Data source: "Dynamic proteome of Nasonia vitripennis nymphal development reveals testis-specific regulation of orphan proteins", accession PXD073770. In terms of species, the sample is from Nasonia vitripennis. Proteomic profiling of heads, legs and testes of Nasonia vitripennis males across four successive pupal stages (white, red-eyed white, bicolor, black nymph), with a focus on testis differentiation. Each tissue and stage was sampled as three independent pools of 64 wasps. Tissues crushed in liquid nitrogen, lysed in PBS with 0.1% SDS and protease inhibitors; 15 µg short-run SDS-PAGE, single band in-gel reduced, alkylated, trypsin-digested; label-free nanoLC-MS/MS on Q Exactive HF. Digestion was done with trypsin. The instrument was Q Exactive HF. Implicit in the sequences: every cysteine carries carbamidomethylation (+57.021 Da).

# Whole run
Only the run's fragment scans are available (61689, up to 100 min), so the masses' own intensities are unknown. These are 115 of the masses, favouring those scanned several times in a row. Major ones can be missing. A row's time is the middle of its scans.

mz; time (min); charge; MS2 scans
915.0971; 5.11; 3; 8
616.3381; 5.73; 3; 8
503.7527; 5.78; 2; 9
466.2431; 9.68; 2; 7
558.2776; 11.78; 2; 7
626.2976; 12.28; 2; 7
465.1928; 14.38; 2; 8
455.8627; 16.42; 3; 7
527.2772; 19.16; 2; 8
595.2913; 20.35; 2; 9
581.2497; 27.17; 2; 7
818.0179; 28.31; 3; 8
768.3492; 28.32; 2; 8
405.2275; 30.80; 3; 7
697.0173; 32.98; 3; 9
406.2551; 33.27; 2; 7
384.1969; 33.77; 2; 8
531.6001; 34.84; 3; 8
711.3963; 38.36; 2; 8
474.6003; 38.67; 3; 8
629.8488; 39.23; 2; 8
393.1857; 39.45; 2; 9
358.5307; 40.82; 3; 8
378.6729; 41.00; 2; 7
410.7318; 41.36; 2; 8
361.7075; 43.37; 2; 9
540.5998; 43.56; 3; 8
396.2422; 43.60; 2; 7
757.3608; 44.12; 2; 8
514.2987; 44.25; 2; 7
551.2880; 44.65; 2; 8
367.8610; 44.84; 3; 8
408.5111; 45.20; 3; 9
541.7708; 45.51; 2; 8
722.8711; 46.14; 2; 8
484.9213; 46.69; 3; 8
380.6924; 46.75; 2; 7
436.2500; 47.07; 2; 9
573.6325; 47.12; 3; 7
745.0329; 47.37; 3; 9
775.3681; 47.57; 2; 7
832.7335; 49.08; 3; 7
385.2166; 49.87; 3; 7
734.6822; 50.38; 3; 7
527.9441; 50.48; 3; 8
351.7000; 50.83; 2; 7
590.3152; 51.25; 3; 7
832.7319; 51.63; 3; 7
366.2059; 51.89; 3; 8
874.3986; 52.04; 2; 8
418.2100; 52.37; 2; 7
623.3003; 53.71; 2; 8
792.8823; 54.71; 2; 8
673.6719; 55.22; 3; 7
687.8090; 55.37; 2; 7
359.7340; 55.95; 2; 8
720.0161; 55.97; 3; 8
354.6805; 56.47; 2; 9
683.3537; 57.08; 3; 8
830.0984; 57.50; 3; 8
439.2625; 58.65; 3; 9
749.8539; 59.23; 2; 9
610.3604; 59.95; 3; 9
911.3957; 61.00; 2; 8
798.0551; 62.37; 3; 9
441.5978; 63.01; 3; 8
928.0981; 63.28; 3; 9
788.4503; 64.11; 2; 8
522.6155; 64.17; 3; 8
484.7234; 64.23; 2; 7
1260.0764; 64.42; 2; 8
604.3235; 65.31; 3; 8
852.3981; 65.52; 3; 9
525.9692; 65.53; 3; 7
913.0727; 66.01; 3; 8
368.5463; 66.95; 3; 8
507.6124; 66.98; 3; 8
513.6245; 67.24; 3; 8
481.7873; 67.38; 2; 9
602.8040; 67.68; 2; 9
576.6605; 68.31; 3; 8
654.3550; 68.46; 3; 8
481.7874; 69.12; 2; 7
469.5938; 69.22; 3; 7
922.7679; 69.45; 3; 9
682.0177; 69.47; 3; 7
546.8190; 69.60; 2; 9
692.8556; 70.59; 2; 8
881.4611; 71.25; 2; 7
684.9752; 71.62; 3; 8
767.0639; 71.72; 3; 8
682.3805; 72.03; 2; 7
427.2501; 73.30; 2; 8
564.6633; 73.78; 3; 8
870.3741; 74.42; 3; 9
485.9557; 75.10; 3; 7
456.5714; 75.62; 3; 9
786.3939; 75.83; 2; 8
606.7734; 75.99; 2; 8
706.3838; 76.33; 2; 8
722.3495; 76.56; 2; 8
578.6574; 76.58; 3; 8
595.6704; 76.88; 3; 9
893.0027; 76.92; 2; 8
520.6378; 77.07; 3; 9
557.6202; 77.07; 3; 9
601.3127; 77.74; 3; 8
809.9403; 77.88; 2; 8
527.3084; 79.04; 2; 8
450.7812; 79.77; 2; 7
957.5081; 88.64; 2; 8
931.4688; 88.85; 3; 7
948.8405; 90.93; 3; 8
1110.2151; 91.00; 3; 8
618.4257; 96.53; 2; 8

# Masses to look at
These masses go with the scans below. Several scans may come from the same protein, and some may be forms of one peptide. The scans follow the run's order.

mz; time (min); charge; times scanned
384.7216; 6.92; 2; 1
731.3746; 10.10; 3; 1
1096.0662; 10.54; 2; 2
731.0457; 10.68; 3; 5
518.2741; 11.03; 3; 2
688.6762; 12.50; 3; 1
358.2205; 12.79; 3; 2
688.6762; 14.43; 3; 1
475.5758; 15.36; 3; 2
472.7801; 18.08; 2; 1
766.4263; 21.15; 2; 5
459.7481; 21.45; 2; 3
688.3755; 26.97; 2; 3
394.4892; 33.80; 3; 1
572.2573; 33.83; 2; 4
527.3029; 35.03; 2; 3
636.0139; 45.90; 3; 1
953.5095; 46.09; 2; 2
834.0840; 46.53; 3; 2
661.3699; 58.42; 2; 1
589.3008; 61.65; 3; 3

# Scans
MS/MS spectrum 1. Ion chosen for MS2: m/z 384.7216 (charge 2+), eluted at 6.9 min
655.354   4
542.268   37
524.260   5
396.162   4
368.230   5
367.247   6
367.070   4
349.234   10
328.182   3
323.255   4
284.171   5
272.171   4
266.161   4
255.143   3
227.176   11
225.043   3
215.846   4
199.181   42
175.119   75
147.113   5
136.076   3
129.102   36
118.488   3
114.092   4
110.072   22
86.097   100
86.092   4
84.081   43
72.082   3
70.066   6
Candidate: LLSNGHK
Confidence: very strong, 98%
From: Apolipophorins (100120378, A0A7M7G5E8)
Fragment annotation: immonium L/I = 86.097, immonium K-NH3 = 84.081, a2 = 199.181, y5 = 542.268, y1-H2O = 129.102, immonium H = 110.072, b2 = 227.176, y5-H2O = 524.260, y1 = 147.113, y2 = 284.171, int SNGH = 396.162, y6 = 655.354, y2-H2O = 266.161, y6 2+ = 328.182

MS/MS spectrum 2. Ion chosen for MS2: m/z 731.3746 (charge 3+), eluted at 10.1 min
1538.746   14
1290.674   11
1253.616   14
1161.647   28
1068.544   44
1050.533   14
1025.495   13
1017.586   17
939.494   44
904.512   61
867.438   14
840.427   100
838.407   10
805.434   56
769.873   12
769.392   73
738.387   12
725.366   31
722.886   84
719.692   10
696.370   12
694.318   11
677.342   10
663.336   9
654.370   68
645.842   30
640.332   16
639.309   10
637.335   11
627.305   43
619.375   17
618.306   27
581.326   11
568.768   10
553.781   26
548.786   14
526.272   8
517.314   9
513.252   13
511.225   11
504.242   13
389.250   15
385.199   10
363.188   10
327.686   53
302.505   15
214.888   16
Candidate: SGQTHKVEGTVEVAN[Deamidated]HQGGKK
Confidence: very strong, 99%
From: Apolipophorins (100120378, A0A7M7G5E8)
Fragment annotation: y8 = 840.427, y7 = 769.392, y6 = 654.370, y6 2+ = 327.686, y10 = 1068.544, y9 = 939.494, b12 2+ = 627.305, p-H2O 3+ = 725.366, b12-H2O 2+ = 618.306, b11-H2O 2+ = 553.781, y4 = 389.250, b12 = 1253.616, y10-H2O = 1050.533, b8 = 867.438, b15 = 1538.746, b10 = 1025.495, b10 2+ = 513.252, b10-H2O 2+ = 504.242, b15 2+ = 769.873, b7 = 738.387, b5 = 511.225, y6-NH3 = 637.335, b16 2+ = 838.407, b6 = 639.309, y7 2+ = 385.199, y13 2+ = 663.336, y5 = 517.314, y10-NH3 2+ = 526.272

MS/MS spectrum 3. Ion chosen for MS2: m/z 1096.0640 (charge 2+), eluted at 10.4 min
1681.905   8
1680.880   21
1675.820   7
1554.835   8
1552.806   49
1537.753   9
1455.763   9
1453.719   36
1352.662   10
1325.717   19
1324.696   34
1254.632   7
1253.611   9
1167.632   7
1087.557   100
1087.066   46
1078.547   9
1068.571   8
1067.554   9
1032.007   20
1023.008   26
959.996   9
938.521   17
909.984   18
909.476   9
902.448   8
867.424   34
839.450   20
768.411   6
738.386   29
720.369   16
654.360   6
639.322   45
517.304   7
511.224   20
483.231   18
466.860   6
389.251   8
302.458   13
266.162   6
Compared with scan 2, the neutral mass is about 0.99 Da lighter. Recurring here: scan 2's b5, b6, b7, b8, b12, y4, y5 and y6. Moved by the same mass: scan 2's b15 to 1537.753, y7 to 768.411, y8 to 839.450, y9 to 938.521, y10 to 1067.554.
Candidate: SGQTHKVEGTVEVANHQGGKK
Confidence: very strong, 99%
From: Apolipophorins (100120378, A0A7M7G5E8)
Fragment annotation: p-NH3 2+ = 1087.557, y15 = 1552.806, p-H2O 2+ = 1087.066, b6 = 639.322, y14 = 1453.719, y13 = 1324.696, b8 = 867.424, b7 = 738.386, b20 2+ = 1023.008, y16 = 1680.880, b5 = 511.224, y8 = 839.450, a5 = 483.231, y17 2+ isotope = 909.984, y9 = 938.521, b7-H2O = 720.369, b13 = 1352.662, y18 2+ = 959.996, b15 = 1537.753, b12 = 1253.611, y17 2+ = 909.476, y10 = 1067.554, y4 = 389.251, y5 = 517.304, y7 = 768.411, y6 = 654.360, int HK = 266.162

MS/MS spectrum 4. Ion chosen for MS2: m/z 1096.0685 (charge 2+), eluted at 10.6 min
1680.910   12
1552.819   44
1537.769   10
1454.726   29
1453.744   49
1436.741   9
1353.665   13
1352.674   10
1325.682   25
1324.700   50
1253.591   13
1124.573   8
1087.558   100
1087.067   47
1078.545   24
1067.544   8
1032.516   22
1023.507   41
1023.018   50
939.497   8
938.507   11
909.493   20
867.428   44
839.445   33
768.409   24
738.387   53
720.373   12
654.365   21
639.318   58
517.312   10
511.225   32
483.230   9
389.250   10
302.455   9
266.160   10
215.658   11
The same precursor as scan 3 and at about the same time. The peaks in common include scan 3's y8, y9, y10, y13, y14, y15, y16 and y17 2+.
Candidate: SGQTHKVEGTVEVANHQGGKK
Confidence: very strong, 99%
From: Apolipophorins (100120378, A0A7M7G5E8)
Fragment annotation: p-NH3 2+ = 1087.558, b6 = 639.318, b7 = 738.387, y13 = 1324.700, b20 2+ = 1023.018, y14 = 1453.744, p-H2O 2+ = 1087.067, y15 = 1552.819, b8 = 867.428, y8 = 839.445, b5 = 511.225, y7 = 768.409, y6 = 654.365, y17 2+ = 909.493, b12 = 1253.591, b7-H2O = 720.373, y16 = 1680.910, y9 = 938.507, b15 = 1537.769, y5 = 517.312, int HK = 266.160, y4 = 389.250, b13 = 1352.674, a5 = 483.230, y14-NH3 = 1436.741, b11 = 1124.573, y10 = 1067.544

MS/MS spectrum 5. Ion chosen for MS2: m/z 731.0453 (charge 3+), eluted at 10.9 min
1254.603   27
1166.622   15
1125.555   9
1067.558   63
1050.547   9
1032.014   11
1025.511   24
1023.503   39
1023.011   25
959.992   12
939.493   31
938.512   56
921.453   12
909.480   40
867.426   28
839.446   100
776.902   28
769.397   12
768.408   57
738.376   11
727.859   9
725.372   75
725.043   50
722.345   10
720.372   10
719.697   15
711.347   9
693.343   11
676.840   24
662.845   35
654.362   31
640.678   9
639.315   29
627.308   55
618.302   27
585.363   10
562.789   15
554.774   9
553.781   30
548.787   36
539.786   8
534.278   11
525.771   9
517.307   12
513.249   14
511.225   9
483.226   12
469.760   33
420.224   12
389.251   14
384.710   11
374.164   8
The same neutral mass as scan 3, in a different charge state and at about the same time. Recurring here: that scan's y5, y6, y7, y8, y9, y10, y17 2+ and y18 2+.
Candidate: SGQTHKVEGTVEVANHQGGKK
Confidence: very strong, 99%
From: Apolipophorins (100120378, A0A7M7G5E8)
Fragment annotation: y8 = 839.446, p-NH3 3+ = 725.372, y10 = 1067.558, y7 = 768.408, y9 = 938.512, b12 2+ = 627.308, p-H2O 3+ = 725.043, y17 2+ = 909.480, y13 2+ = 662.845, y9 2+ = 469.760, y6 = 654.362, b11-H2O 2+ = 553.781, b6 = 639.315, y15 2+ = 776.902, b8 = 867.426, b12-H2O 2+ = 618.302, b20 2+ = 1023.011, b13 2+ = 676.840, b10 = 1025.511, y11 = 1166.622, b11 2+ = 562.789, b10 2+ = 513.249, y4 = 389.251, b18-H2O 2+ = 921.453, y8 2+ = 420.224, b15 2+ = 769.397, y5 = 517.307, y18 2+ = 959.992, a5 = 483.226, y10 2+ = 534.278, y7 2+ = 384.710, b7 = 738.376, b7-H2O = 720.372, b5 = 511.225, y10-NH3 = 1050.547, y10-NH3 2+ = 525.771, b4 = 374.164

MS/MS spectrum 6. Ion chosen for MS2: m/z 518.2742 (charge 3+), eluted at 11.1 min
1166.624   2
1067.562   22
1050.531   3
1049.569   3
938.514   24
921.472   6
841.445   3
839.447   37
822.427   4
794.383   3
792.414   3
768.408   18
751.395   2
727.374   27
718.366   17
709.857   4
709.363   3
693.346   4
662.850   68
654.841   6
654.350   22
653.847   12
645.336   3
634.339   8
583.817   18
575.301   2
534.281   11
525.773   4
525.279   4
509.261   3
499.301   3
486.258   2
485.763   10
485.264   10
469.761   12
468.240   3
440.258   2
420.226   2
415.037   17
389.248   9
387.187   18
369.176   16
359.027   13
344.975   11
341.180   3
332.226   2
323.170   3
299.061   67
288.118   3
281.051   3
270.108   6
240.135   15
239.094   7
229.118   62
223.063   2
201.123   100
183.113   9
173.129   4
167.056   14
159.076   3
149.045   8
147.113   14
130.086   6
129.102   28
Relative to scan 3, the neutral mass is about 638.31 Da lighter. The peaks in common include that scan's y4, y7, y8, y9 and y10. Moved by the same mass: scan 3's b8 to 229.118 (b2 here).
Candidate: VEGTVEVANHQGGKK
Confidence: very strong, 99%
From: Apolipophorins (100120378, A0A7M7G5E8)
Fragment annotation: a2 = 201.123, y13 2+ = 662.850, b2 = 229.118, y8 = 839.447, y1-H2O = 129.102, y14 2+ = 727.374, y9 = 938.514, y10 = 1067.562, y11 2+ = 583.817, y7 = 768.408, b4 = 387.187, y14-H2O 2+ = 718.366, b4-H2O = 369.176, y1 = 147.113, y13-H2O 2+ = 653.847, y9 2+ = 469.761, y10 2+ = 534.281, y4 = 389.248, y12 2+ = 634.339, int EGT-H2O = 270.108, y1-NH3 = 130.086, y10-NH3 2+ = 525.773, y8-NH3 = 822.427, y10-H2O 2+ = 525.279, int GT = 159.076, y10-NH3 = 1050.531, int EGT = 288.118, b5-H2O = 468.240, b5 = 486.258, y3 = 332.226, y8 2+ = 420.226, y11-NH3 2+ = 575.301, y11 = 1166.624

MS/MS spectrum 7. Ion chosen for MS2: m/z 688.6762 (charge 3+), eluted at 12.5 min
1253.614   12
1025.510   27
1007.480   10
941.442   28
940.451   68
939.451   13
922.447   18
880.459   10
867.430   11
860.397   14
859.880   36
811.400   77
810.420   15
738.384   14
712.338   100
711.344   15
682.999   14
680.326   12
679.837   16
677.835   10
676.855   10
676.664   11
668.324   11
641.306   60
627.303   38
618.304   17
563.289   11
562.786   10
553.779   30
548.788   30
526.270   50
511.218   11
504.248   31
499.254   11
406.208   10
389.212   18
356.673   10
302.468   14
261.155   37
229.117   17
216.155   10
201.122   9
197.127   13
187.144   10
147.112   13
Relative to scan 2, the neutral mass is about 128.10 Da lighter. Shared peaks include that scan's b5, b7, b8, b10, b12 and b12 2+. Shifted by that mass: that scan's y4 to 261.155 (y3 here), y5 to 389.212 (y4 here), y6 to 526.270 (y5 here), y7 to 641.306 (y6 here), y8 to 712.338 (y7 here).
Candidate: SGQTHKVEGTVEVAN[Deamidated]HQGGK
Confidence: very strong, 98%
From: Apolipophorins (100120378, A0A7M7G5E8)
Fragment annotation: y7 = 712.338, y8 = 811.400, y9 = 940.451, y6 = 641.306, y5 = 526.270, b12 2+ = 627.303, y3 = 261.155, b10-H2O 2+ = 504.248, b11-H2O 2+ = 553.779, b10 = 1025.510, y9-H2O = 922.447, y4 = 389.212, b12-H2O 2+ = 618.304, int VE = 229.117, b7 = 738.384, p-NH3 3+ = 682.999, y1 = 147.112, b12 = 1253.614, b13-NH3 2+ = 668.324, b8 = 867.430, b11 2+ isotope = 563.289, b5 = 511.218, b10-H2O = 1007.480, b13 2+ = 676.855, y8 2+ = 406.208, b11 2+ = 562.786, y7 2+ = 356.673, int TV = 201.122

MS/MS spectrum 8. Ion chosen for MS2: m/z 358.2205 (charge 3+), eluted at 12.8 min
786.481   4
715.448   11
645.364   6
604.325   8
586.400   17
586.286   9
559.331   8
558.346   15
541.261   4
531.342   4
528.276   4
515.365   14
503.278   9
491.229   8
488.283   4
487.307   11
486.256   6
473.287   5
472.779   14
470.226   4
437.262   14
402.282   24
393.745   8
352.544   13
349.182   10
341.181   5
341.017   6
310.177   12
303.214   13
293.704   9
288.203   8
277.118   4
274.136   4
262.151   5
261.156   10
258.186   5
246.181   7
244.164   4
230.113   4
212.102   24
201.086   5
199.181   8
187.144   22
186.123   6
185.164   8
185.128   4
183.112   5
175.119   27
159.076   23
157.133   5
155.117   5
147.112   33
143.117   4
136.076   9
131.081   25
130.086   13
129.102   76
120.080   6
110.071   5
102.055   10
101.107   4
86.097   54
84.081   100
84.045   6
Candidate: KASAEALVKR
Confidence: very strong, 99%
From: Apolipophorins (100120378, A0A7M7G5E8)
Fragment annotation: immonium K-NH3 = 84.081, immonium L/I = 86.097, y1 = 175.119, y3 = 402.282, int ASA-H2O = 212.102, y5 = 586.400, y8 2+ = 437.262, y4 = 515.365, y9 2+ = 472.779, y2 = 303.214, p-NH3 3+ = 352.544, y6 = 715.448, immonium E = 102.055, y5 2+ = 293.704, y7 2+ = 393.745, immonium E-H2O = 84.045, y4 2+ = 258.186, b4-NH3 = 341.181, b2-NH3 = 183.112, b6-NH3 = 541.261, y7 = 786.481, b5-NH3 = 470.226, int ASA = 230.113, a1 = 101.107

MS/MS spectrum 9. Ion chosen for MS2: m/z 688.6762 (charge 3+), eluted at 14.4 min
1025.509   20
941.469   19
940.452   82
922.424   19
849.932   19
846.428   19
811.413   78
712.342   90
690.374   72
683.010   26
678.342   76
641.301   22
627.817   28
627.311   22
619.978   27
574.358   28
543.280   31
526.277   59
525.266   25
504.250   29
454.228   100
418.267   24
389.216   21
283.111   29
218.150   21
The same precursor as scan 7, but 2 min later. Shared peaks include scan 7's b10, b12 2+, y4, y5, y6, y7, y8 and y9.
Candidate: SGQTHKVEGTVEVAN[Deamidated]HQGGK
Confidence: strong, 90%
From: Apolipophorins (100120378, A0A7M7G5E8)
Fragment annotation: y7 = 712.342, y9 = 940.452, y8 = 811.413, y5 = 526.277, b10-H2O 2+ = 504.250, b12 2+ isotope = 627.817, p-NH3 3+ = 683.010, y6 = 641.301, b12 2+ = 627.311, y4 = 389.216, b10 = 1025.509

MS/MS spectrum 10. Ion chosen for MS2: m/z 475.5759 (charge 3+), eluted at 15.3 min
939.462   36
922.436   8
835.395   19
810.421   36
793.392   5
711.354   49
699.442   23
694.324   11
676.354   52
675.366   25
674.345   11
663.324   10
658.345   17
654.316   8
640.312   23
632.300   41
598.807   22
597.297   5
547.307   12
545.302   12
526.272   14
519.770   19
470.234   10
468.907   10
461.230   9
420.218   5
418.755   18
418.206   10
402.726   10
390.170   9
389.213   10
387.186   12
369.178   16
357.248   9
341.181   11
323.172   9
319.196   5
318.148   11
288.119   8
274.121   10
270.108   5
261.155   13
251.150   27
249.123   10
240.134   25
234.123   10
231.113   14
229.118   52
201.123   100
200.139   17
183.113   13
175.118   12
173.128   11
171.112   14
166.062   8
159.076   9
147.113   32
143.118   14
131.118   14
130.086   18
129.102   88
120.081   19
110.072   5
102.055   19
Compared with scan 6, this peptide measures about 128.09 Da lighter. Shared peaks include that scan's b2, b4 and y1. Moved by the same mass: that scan's y4 to 261.155 (y3 here), y7 to 640.312 (y6 here), y8 to 711.354 (y7 here), y9 to 810.421 (y8 here), y10 to 939.462 (y9 here).
Candidate: VEGTVEVANHQGGK
Confidence: very strong, 99%
From: Apolipophorins (100120378, A0A7M7G5E8)
Fragment annotation: a2 = 201.123, y1-H2O = 129.102, b2 = 229.118, y7 = 711.354, y9 = 939.462, y8 = 810.421, y1 = 147.113, y6 = 640.312, y12 2+ = 598.807, y10 2+ = 519.770, immonium E = 102.055, y1-NH3 = 130.086, b4-H2O = 369.178, int VA = 171.112, int VA-CO = 143.118, y5 = 526.272, y3 = 261.155, b4 = 387.186, y7-NH3 = 694.324, y4 = 389.213, y13 2+ = 663.324, y9 2+ = 470.234, int GT = 159.076, y9-H2O 2+ = 461.230, y13-H2O 2+ = 654.316, int EGT = 288.119, y9-NH3 = 922.436, int EGT-H2O = 270.108, immonium H = 110.072, y8-NH3 = 793.392

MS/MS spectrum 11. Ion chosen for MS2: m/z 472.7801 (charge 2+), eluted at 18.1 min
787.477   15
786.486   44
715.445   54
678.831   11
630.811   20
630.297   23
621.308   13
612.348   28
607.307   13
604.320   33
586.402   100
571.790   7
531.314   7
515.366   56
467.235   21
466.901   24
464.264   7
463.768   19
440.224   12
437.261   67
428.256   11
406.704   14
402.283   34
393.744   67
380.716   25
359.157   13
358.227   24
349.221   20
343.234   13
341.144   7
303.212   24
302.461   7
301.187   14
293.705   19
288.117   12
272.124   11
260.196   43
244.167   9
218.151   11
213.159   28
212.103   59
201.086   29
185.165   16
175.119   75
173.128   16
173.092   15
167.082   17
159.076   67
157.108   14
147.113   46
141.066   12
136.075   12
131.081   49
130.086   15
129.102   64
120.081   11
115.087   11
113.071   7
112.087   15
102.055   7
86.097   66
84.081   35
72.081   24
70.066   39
Against scan 8, the neutral mass is about 128.09 Da lighter. Shared peaks include scan 8's y3, y4, y5, y5 2+, y6, y7, y7 2+ and y8 2+.
Candidate: ASAEALVKR
Confidence: very strong, 99%
From: Apolipophorins (100120378, A0A7M7G5E8)
Fragment annotation: y5 = 586.402, y1 = 175.119, b2 = 159.076, y7 2+ = 393.744, y8 2+ = 437.261, immonium L/I = 86.097, b3-H2O = 212.103, y4 = 515.366, y6 = 715.445, a2 = 131.081, y7 = 786.486, immonium K-NH3 = 84.081, y3 = 402.283, int AE = 201.086, int LV = 213.159, y2 = 303.212, immonium V = 72.081, y6 2+ = 358.227, y6-H2O 2+ = 349.221, y5 2+ = 293.705, int LV-CO = 185.165, int AE-CO = 173.092, immonium R-NH3 = 112.087, y1-H2O = 157.108, b4 = 359.157, b2-H2O = 141.066, int SAE = 288.117, y8-H2O 2+ = 428.256, int AEA = 272.124, p-NH3 2+ = 464.264, immonium E = 102.055, b4-H2O = 341.144

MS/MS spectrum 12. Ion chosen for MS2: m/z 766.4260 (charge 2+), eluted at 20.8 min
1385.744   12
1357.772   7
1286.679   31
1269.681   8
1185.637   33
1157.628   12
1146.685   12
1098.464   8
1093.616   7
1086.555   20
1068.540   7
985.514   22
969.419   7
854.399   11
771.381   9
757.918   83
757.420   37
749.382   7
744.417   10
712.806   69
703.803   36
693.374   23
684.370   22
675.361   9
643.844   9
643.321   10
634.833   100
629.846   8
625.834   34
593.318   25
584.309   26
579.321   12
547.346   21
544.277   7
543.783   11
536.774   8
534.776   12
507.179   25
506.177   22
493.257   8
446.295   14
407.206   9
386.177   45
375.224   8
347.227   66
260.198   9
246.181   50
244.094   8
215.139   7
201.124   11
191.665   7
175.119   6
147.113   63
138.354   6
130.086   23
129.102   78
Candidate: RNDKEQTLTVTVK
Confidence: very strong, 99%
From: Apolipophorins (100120378, A0A7M7G5E8)
Fragment annotation: b11-H2O 2+ = 634.833, p-NH3 2+ = 757.918, y1-H2O = 129.102, y3 = 347.227, y1 = 147.113, y2 = 246.181, b3 = 386.177, p-H2O 2+ = 757.420, b10 = 1185.637, b11 = 1286.679, b10-H2O 2+ = 584.309, b10 2+ = 593.318, b12 2+ = 693.374, y1-NH3 = 130.086, b8 = 985.514, b12-H2O 2+ = 684.370, y5 = 547.346, b9 = 1086.555, y4 = 446.295, a10 = 1157.628, y10 = 1146.685, b12 = 1385.744, b9-H2O 2+ = 534.776, b9 2+ = 543.783, b7-H2O = 854.399, int TV = 201.124, b5 = 643.321, b11 2+ = 643.844, b6 = 771.381, b8 2+ = 493.257, int TL = 215.139, b9-H2O = 1068.540

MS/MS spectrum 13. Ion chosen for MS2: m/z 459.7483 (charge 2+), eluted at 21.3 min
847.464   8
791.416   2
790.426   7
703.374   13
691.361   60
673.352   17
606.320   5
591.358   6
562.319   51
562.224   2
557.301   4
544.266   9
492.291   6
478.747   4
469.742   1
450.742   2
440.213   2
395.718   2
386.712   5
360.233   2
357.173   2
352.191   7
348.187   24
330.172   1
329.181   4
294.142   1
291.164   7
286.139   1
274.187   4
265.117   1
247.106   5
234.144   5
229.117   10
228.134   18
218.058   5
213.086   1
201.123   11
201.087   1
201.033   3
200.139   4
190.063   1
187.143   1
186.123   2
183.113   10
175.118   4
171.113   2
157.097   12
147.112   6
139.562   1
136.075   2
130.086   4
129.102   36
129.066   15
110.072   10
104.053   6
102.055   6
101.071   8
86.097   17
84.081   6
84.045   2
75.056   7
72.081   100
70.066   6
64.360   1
Candidate: AGVETLGGSK
Confidence: very strong, 99%
From: Apolipophorins (100120378, A0A7M7G5E8)
Fragment annotation: immonium V = 72.081, y7 = 691.361, y6 = 562.319, y1-H2O = 129.102, y4 = 348.187, b3 = 228.134, y7-H2O = 673.352, immonium L/I = 86.097, b2 = 129.066, int GV = 157.097, int VE-CO = 201.123, int VE = 229.117, a2 = 101.071, y8 = 790.426, y3 = 291.164, immonium E = 102.055, y1 = 147.112, immonium K-NH3 = 84.081, y8-H2O 2+ = 386.712, y2 = 234.144, a3 = 200.139, a4 = 329.181, y1-NH3 = 130.086, y8 2+ = 395.718, b5-H2O = 440.213, p-H2O 2+ = 450.742, b4 = 357.173, immonium E-H2O = 84.045, int LG = 171.113, int GVE = 286.139, y4-H2O = 330.172

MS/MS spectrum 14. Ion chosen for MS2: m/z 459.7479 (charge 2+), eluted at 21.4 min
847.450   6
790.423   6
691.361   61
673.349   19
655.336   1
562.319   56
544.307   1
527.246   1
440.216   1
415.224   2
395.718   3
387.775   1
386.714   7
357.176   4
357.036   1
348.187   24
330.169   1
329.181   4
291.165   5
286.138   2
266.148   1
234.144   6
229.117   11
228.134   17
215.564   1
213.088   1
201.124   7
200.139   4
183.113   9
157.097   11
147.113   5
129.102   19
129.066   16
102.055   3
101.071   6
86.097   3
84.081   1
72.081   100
The same precursor as scan 13 and at about the same time. Recurring here: that scan's y1, y2, y3, y4, y6, y7, y8 and y8 2+.
Candidate: AGVETLGGSK
Confidence: very strong, 99%
From: Apolipophorins (100120378, A0A7M7G5E8)
Fragment annotation: immonium V = 72.081, y7 = 691.361, y6 = 562.319, y4 = 348.187, y1-H2O = 129.102, y7-H2O = 673.349, b3 = 228.134, b2 = 129.066, int VE = 229.117, int GV = 157.097, int VE-CO = 201.124, y8-H2O 2+ = 386.714, y9 = 847.450, a2 = 101.071, y8 = 790.423, y2 = 234.144, y3 = 291.165, y1 = 147.113, a4 = 329.181, a3 = 200.139, b4 = 357.176, y8 2+ = 395.718, immonium L/I = 86.097, immonium E = 102.055, int GVE = 286.138, y9-H2O 2+ = 415.224, b5-H2O = 440.216, y6-H2O = 544.307, immonium K-NH3 = 84.081

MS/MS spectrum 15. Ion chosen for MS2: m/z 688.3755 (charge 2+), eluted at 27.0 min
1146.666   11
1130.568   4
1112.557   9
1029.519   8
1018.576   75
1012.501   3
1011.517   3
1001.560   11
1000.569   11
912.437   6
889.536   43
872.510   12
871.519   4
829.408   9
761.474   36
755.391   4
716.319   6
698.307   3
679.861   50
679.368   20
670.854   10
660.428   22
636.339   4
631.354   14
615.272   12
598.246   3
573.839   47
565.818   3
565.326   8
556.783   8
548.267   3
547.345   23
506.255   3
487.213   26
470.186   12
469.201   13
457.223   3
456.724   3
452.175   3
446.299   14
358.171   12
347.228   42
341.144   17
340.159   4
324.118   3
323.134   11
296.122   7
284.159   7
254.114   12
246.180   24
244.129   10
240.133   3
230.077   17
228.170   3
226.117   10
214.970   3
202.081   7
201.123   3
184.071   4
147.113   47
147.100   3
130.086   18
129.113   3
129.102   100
Against scan 12, this peptide measures about 156.10 Da lighter. The peaks in common include scan 12's y1, y2, y3, y4, y5 and y10. Shifted by that mass: scan 12's b3 to 230.077 (b2 here), b5 to 487.213 (b4 here), b6 to 615.272 (b5 here), b8 to 829.408 (b7 here), b10 to 1029.519 (b9 here).
Candidate: NDKEQTLTVTVK
Confidence: very strong, 99%
From: Apolipophorins (100120378, A0A7M7G5E8)
Fragment annotation: y1-H2O = 129.102, y9 = 1018.576, p-NH3 2+ = 679.861, y10 2+ = 573.839, y1 = 147.113, y8 = 889.536, y3 = 347.228, y7 = 761.474, b4 = 487.213, y2 = 246.180, y5 = 547.345, y6 = 660.428, p-H2O 2+ = 679.368, y1-NH3 = 130.086, b2 = 230.077, b3-NH3 = 341.144, y11 2+ = 631.354, y4 = 446.299, b4-H2O = 469.201, b3 = 358.171, b4-NH3 = 470.186, y8-NH3 = 872.510, b5 = 615.272, y10 = 1146.666, y9-H2O = 1000.569, int DK = 244.129, b10-H2O = 1112.557, b7 = 829.408, y10-NH3 2+ = 565.326, b10-H2O 2+ = 556.783, b9 = 1029.519, a2 = 202.081, b6 = 716.319, b8-H2O = 912.437, b10 = 1130.568, b3-H2O = 340.159, y8-H2O = 871.519, int TV = 201.123, b6-H2O = 698.307, b5-NH3 = 598.246, y2-H2O = 228.170, b9-H2O 2+ = 506.255, b9-NH3 = 1012.501, b9-H2O = 1011.517, b8-H2O 2+ = 456.724

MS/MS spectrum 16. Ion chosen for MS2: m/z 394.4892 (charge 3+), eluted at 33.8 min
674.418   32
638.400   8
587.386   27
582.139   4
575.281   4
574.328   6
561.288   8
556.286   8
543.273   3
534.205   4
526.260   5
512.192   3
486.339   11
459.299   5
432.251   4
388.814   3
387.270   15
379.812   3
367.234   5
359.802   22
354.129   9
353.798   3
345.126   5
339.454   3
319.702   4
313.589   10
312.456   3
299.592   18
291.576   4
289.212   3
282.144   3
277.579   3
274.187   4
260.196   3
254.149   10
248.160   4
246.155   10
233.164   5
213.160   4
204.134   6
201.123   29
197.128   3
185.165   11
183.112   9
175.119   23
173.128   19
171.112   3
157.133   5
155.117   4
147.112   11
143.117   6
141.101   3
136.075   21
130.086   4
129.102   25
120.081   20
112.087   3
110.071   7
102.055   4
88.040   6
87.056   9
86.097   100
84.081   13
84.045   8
Candidate: NDQTEYFAR + a calcium ion in place of two protons (+37.947 Da) (site open)
Confidence: weak, 40%
Alternative assignments: something else [weak, 60%]
From: Apolipophorins (100120378, A0A7M7G5E8), if the peptide is right
Fragment annotation: y1 = 175.119, immonium Y = 136.075, immonium F = 120.081, y2 = 246.155, a1 = 87.056, immonium Q-NH3 = 84.045, y4 = 556.286, immonium D = 88.040, y8 2+ = 534.205, p-NH3 3+ = 388.814, immonium R-NH3 = 112.087

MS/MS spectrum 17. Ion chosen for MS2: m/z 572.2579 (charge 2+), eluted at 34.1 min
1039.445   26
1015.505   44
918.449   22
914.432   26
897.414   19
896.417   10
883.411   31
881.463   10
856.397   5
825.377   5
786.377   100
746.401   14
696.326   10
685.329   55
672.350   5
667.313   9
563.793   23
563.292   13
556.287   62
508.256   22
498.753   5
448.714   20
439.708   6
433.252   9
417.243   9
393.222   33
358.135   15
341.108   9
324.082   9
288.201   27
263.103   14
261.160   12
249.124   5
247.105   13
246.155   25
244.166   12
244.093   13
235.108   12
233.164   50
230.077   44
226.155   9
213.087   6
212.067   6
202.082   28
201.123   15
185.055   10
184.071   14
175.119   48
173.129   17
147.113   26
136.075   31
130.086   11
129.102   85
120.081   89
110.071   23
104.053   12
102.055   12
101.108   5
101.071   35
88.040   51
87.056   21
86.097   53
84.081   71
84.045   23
Candidate: NDQTEYFAR
Confidence: very strong, 99%
From: Apolipophorins (100120378, A0A7M7G5E8)
Fragment annotation: y6 = 786.377, immonium F = 120.081, y4 = 556.287, y5 = 685.329, immonium D = 88.040, y1 = 175.119, b2 = 230.077, immonium Q = 101.071, y3 = 393.222, immonium Y = 136.075, a2 = 202.082, y7 = 914.432, y2 = 246.155, immonium E-H2O = 84.045, a1 = 87.056, y7-H2O 2+ = 448.714, y7-NH3 = 897.414, b3 = 358.135, int DQ = 244.093, immonium E = 102.055, y7-H2O = 896.417, y5-H2O = 667.313, b3-NH3 = 341.108, b2-H2O = 212.067

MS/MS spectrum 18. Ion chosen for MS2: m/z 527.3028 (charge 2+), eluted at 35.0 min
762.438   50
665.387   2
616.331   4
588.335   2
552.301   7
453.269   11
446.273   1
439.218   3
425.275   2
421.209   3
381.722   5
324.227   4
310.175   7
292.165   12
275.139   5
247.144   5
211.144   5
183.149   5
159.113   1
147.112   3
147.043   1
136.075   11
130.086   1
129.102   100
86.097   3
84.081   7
Candidate: YKPILEYK
Confidence: very strong, 99%
From: Apolipophorins (100120378, A0A7M7G5E8)
Fragment annotation: y1-H2O = 129.102, y6 = 762.438, b2 = 292.165, int PILE = 453.269, immonium Y = 136.075, y4 = 552.301, y2 = 310.175, immonium K-NH3 = 84.081, y6 2+ = 381.722, int PI = 211.144, int PI-CO = 183.149, b2-NH3 = 275.139, int PIL = 324.227, int PILEY = 616.331, y3 = 439.218, immonium L/I = 86.097, y3-H2O = 421.209, y1 = 147.112, y5 = 665.387, y1-NH3 = 130.086

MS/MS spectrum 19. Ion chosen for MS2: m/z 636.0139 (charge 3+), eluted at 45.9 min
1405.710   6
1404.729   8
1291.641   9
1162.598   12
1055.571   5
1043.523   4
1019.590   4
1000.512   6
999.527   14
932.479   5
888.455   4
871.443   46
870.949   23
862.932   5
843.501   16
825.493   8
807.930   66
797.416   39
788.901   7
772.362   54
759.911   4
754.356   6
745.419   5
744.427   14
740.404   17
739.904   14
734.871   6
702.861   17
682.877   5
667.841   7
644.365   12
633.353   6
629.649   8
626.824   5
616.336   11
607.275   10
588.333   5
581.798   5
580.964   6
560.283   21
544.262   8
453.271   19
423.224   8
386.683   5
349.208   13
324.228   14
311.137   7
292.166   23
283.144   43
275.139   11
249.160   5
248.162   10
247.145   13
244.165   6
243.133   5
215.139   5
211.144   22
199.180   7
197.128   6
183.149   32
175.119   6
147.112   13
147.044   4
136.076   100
Against scan 18, the neutral mass is about 852.43 Da heavier. The peaks in common include scan 18's b2 and y1. Shifted by that mass, divided by the ion's charge: scan 18's y2 to 1162.598 (y9 here), y3 to 1291.641 (y10 here), y4 to 1404.729 (y11 here), y6 2+ to 807.930 (y13 2+ here).
Candidate: YKPILEYKVPDHFEK
Confidence: strong, 90%
From: Apolipophorins (100120378, A0A7M7G5E8)
Fragment annotation: immonium Y = 136.076, y13 2+ = 807.930, y6 = 772.362, int PI-CO = 183.149, b2 = 292.166, int PI = 211.144, y4 = 560.283, int PILE = 453.271, y11 2+ = 702.861, y8 = 999.527, b6 = 744.427, int PIL = 324.228, y1 = 147.112, y9 = 1162.598, b2-NH3 = 275.139, int PILEY = 616.336, y10 = 1291.641, y11 = 1404.729, y3 = 423.224, y6-H2O = 754.356, int VP = 197.128, int LE-CO = 215.139, int LE = 243.133, y9 2+ = 581.798, y6 2+ = 386.683

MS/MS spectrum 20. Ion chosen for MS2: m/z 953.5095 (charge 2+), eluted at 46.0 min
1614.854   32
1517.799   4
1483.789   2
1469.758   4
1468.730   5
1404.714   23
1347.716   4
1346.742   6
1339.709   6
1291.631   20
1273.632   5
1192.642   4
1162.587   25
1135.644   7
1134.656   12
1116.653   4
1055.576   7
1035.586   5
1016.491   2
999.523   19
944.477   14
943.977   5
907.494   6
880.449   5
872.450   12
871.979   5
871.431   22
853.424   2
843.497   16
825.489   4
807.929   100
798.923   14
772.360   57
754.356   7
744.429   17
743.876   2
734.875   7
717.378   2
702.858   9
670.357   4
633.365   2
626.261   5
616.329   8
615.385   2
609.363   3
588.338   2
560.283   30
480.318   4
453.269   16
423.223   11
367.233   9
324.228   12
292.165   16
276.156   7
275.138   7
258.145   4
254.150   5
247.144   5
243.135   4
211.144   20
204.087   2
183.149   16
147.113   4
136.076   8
The same neutral mass as scan 19, at another charge and at about the same time. The peaks in common include scan 19's y4, y6, y8, y9, y10, y11, y11 2+ and y13 2+.
Candidate: YKPILEYKVPDHFEK
Confidence: very strong, 99%
From: Apolipophorins (100120378, A0A7M7G5E8)
Fragment annotation: y13 2+ = 807.929, y6 = 772.360, y13 = 1614.854, y4 = 560.283, y9 = 1162.587, y11 = 1404.714, y7 = 871.431, int PI = 211.144, y10 = 1291.631, y8 = 999.523, b6 = 744.429, b2 = 292.165, int PILE = 453.269, int PI-CO = 183.149, y13-H2O 2+ = 798.923, b9 = 1134.656, int PIL = 324.228, y3 = 423.223, y11 2+ = 702.858, int PILEY = 616.329, immonium Y = 136.076, b2-NH3 = 275.138, y2 = 276.156, y6-H2O = 754.356, b11 = 1346.742, b7 = 907.494, b8 = 1035.586, y10-H2O = 1273.632, int PDHFE = 626.261, b14 2+ = 880.449, y14 2+ = 871.979, y1 = 147.113, y2-H2O = 258.145, y12 = 1517.799, int LE = 243.135, b9-H2O = 1116.653, b12 = 1483.789, b5 = 615.385, y7-H2O = 853.424

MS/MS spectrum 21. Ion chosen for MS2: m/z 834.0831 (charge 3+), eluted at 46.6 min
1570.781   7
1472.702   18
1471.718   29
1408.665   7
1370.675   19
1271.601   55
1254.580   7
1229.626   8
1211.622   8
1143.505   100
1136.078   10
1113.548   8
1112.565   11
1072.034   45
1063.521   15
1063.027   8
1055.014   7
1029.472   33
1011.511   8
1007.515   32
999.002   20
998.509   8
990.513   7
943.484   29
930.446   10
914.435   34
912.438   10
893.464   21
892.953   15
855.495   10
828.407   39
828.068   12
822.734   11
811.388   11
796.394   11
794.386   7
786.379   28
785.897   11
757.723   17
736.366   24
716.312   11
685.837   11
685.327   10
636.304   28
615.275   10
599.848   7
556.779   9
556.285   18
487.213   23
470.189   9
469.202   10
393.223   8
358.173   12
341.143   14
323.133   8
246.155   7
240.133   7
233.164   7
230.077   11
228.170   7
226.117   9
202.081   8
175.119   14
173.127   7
Against scan 15, this peptide measures about 1124.49 Da heavier. Shared peaks include that scan's b2, b3, b4, b5 and b6. Shifted by that mass, divided by the ion's charge: that scan's y1 to 1271.601 (y10 here), y2 to 1370.675 (y11 here), y3 to 1471.718 (y12 here), y4 to 1570.781 (y13 here), y10 2+ to 1136.078 (y19 2+ here).
Candidate: NDKEQTLTVTVKNDQTEYFAR
Confidence: very strong, 99%
From: Apolipophorins (100120378, A0A7M7G5E8)
Fragment annotation: y9 = 1143.505, y10 = 1271.601, y18 2+ = 1072.034, p-NH3 3+ = 828.407, y7 = 914.435, y8 = 1029.472, y17 2+ = 1007.515, y16 2+ = 943.484, y12 = 1471.718, y10 2+ = 636.304, y6 = 786.379, y12 2+ = 736.366, b4 = 487.213, y17-NH3 2+ = 999.002, y11 = 1370.675, y4 = 556.285, y19 3+ = 757.723, y18-NH3 2+ = 1063.521, y15 2+ = 892.953, b3-NH3 = 341.143, y1 = 175.119, b3 = 358.173, p-H2O 3+ = 828.068, y13 2+ = 785.897, b2 = 230.077, b6 = 716.312, y11 2+ = 685.837, b7-H2O = 811.388, b10-H2O = 1112.565, b4-H2O = 469.202, b5 = 615.275, y19 2+ = 1136.078, y5 = 685.327, b8-H2O = 912.438, b8 = 930.446, b10-H2O 2+ = 556.779, b4-NH3 = 470.189, b11-H2O = 1211.622, y18-H2O 2+ = 1063.027, a2 = 202.081, b9-H2O = 1011.511, b11 = 1229.626, y3 = 393.223, b10-NH3 = 1113.548, y17-H2O 2+ = 998.509, y13 = 1570.781, y10-NH3 = 1254.580, int VK = 228.170, y2 = 246.155

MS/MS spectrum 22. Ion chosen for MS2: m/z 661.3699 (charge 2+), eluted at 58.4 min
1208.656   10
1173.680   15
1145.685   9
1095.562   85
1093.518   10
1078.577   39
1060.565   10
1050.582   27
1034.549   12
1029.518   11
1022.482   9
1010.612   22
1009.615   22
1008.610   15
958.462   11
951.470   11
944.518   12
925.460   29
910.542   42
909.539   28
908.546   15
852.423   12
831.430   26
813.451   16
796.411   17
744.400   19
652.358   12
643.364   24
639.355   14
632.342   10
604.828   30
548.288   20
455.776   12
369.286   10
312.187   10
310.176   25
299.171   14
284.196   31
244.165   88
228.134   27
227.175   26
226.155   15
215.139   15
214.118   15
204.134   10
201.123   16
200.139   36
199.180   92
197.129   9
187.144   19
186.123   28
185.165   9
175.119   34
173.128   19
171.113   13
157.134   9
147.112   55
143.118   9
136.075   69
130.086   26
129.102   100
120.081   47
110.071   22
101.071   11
Candidate: IIGIEGTAISTPK, carrying a sodium ion in place of a proton (+21.982 Da) at an undetermined site
Confidence: strong, 90%
From: Apolipophorins (100120378, A0A7M7G5E8)
Fragment annotation: y1-H2O = 129.102, a2 = 199.180, y2 = 244.165, y11 = 1095.562, y1 = 147.112, b11 = 1078.577, b3 = 284.196, y12 2+ = 604.828, y9 = 925.460, a11 = 1050.582, b2 = 227.175, y1-NH3 = 130.086, y11 2+ = 548.288, y2-H2O = 226.155, p-H2O 2+ = 652.358, b11-H2O = 1060.565, y12 = 1208.656

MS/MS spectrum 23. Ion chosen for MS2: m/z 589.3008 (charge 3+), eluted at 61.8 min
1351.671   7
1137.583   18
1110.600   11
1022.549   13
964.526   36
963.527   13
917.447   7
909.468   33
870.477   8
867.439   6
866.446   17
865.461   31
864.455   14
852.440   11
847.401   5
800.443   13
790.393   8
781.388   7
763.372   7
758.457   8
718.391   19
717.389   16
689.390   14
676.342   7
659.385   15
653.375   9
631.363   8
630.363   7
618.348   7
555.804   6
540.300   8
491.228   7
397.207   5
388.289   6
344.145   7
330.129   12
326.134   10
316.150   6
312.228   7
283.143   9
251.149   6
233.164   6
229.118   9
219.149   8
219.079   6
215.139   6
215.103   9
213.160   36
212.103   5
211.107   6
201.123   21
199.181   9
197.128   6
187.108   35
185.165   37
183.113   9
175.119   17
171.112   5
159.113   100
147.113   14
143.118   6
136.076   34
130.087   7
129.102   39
Candidate: SVEVDVDLGYADDKLK
Confidence: very strong, 99%
From: Apolipophorins (100120378, A0A7M7G5E8)
Fragment annotation: a2 = 159.113, y1-H2O = 129.102, b2 = 187.108, immonium Y = 136.076, y8 = 909.468, y10 = 1137.583, y1 = 147.113, y6 = 689.390, y9 = 1022.549, int DVD = 330.129, y7 = 852.440, int EVD-H2O = 326.134, y14 2+ = 790.393, y5 = 618.348, y12 = 1351.671, y1-NH3 = 130.087, int EVD = 344.145, y12 2+ = 676.342, y14-H2O 2+ = 781.388, b3 = 316.150, y3 = 388.289, b4-H2O = 397.207
Further peaks fit a co-eluting peptide: VIVFSGTPSLR (2+), giving y1 = 175.119, b2 = 213.160, b3 = 312.228, y7 = 717.389, y8 = 864.455, y9 = 963.527

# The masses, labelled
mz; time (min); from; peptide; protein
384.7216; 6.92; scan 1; LLSNGHK; Apolipophorins (A0A7M7G5E8)
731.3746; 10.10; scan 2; SGQTHKVEGTVEVAN[Deamidated]HQGGKK; Apolipophorins (A0A7M7G5E8)
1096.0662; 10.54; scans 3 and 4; SGQTHKVEGTVEVANHQGGKK; Apolipophorins (A0A7M7G5E8)
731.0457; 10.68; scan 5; SGQTHKVEGTVEVANHQGGKK; Apolipophorins (A0A7M7G5E8)
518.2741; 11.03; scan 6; VEGTVEVANHQGGKK; Apolipophorins (A0A7M7G5E8)
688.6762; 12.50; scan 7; SGQTHKVEGTVEVAN[Deamidated]HQGGK; Apolipophorins (A0A7M7G5E8)
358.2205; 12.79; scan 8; KASAEALVKR; Apolipophorins (A0A7M7G5E8)
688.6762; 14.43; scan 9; SGQTHKVEGTVEVAN[Deamidated]HQGGK; Apolipophorins (A0A7M7G5E8)
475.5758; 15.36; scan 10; VEGTVEVANHQGGK; Apolipophorins (A0A7M7G5E8)
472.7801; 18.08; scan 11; ASAEALVKR; Apolipophorins (A0A7M7G5E8)
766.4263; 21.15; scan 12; RNDKEQTLTVTVK; Apolipophorins (A0A7M7G5E8)
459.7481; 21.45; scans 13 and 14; AGVETLGGSK; Apolipophorins (A0A7M7G5E8)
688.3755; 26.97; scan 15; NDKEQTLTVTVK; Apolipophorins (A0A7M7G5E8)
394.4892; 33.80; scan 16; NDQTEYFAR plus a calcium ion in place of two protons (+37.947 Da), site not determined (only a guess); Apolipophorins (A0A7M7G5E8), if the peptide is right
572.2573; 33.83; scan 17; NDQTEYFAR; Apolipophorins (A0A7M7G5E8)
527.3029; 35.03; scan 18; YKPILEYK; Apolipophorins (A0A7M7G5E8)
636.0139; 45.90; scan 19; YKPILEYKVPDHFEK; Apolipophorins (A0A7M7G5E8)
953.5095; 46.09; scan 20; YKPILEYKVPDHFEK; Apolipophorins (A0A7M7G5E8)
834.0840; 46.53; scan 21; NDKEQTLTVTVKNDQTEYFAR; Apolipophorins (A0A7M7G5E8)
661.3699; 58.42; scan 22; IIGIEGTAISTPK + a sodium ion in place of a proton (+21.982 Da) (site open); Apolipophorins (A0A7M7G5E8)
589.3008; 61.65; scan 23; SVEVDVDLGYADDKLK; Apolipophorins (A0A7M7G5E8)

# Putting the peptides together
- Scans 1, 2, 3, 4, 5, 6, 7, 8, 9, 10, 11, 12, 13, 14, 15, 17, 18, 19, 20, 21, 22 and 23: 16 peptides of Apolipophorins (100120378, A0A7M7G5E8). These scans cover residues 1051-1106, 1118-1138 and 1146-1181 of its 3385 residues. Scan 16 may belong here too.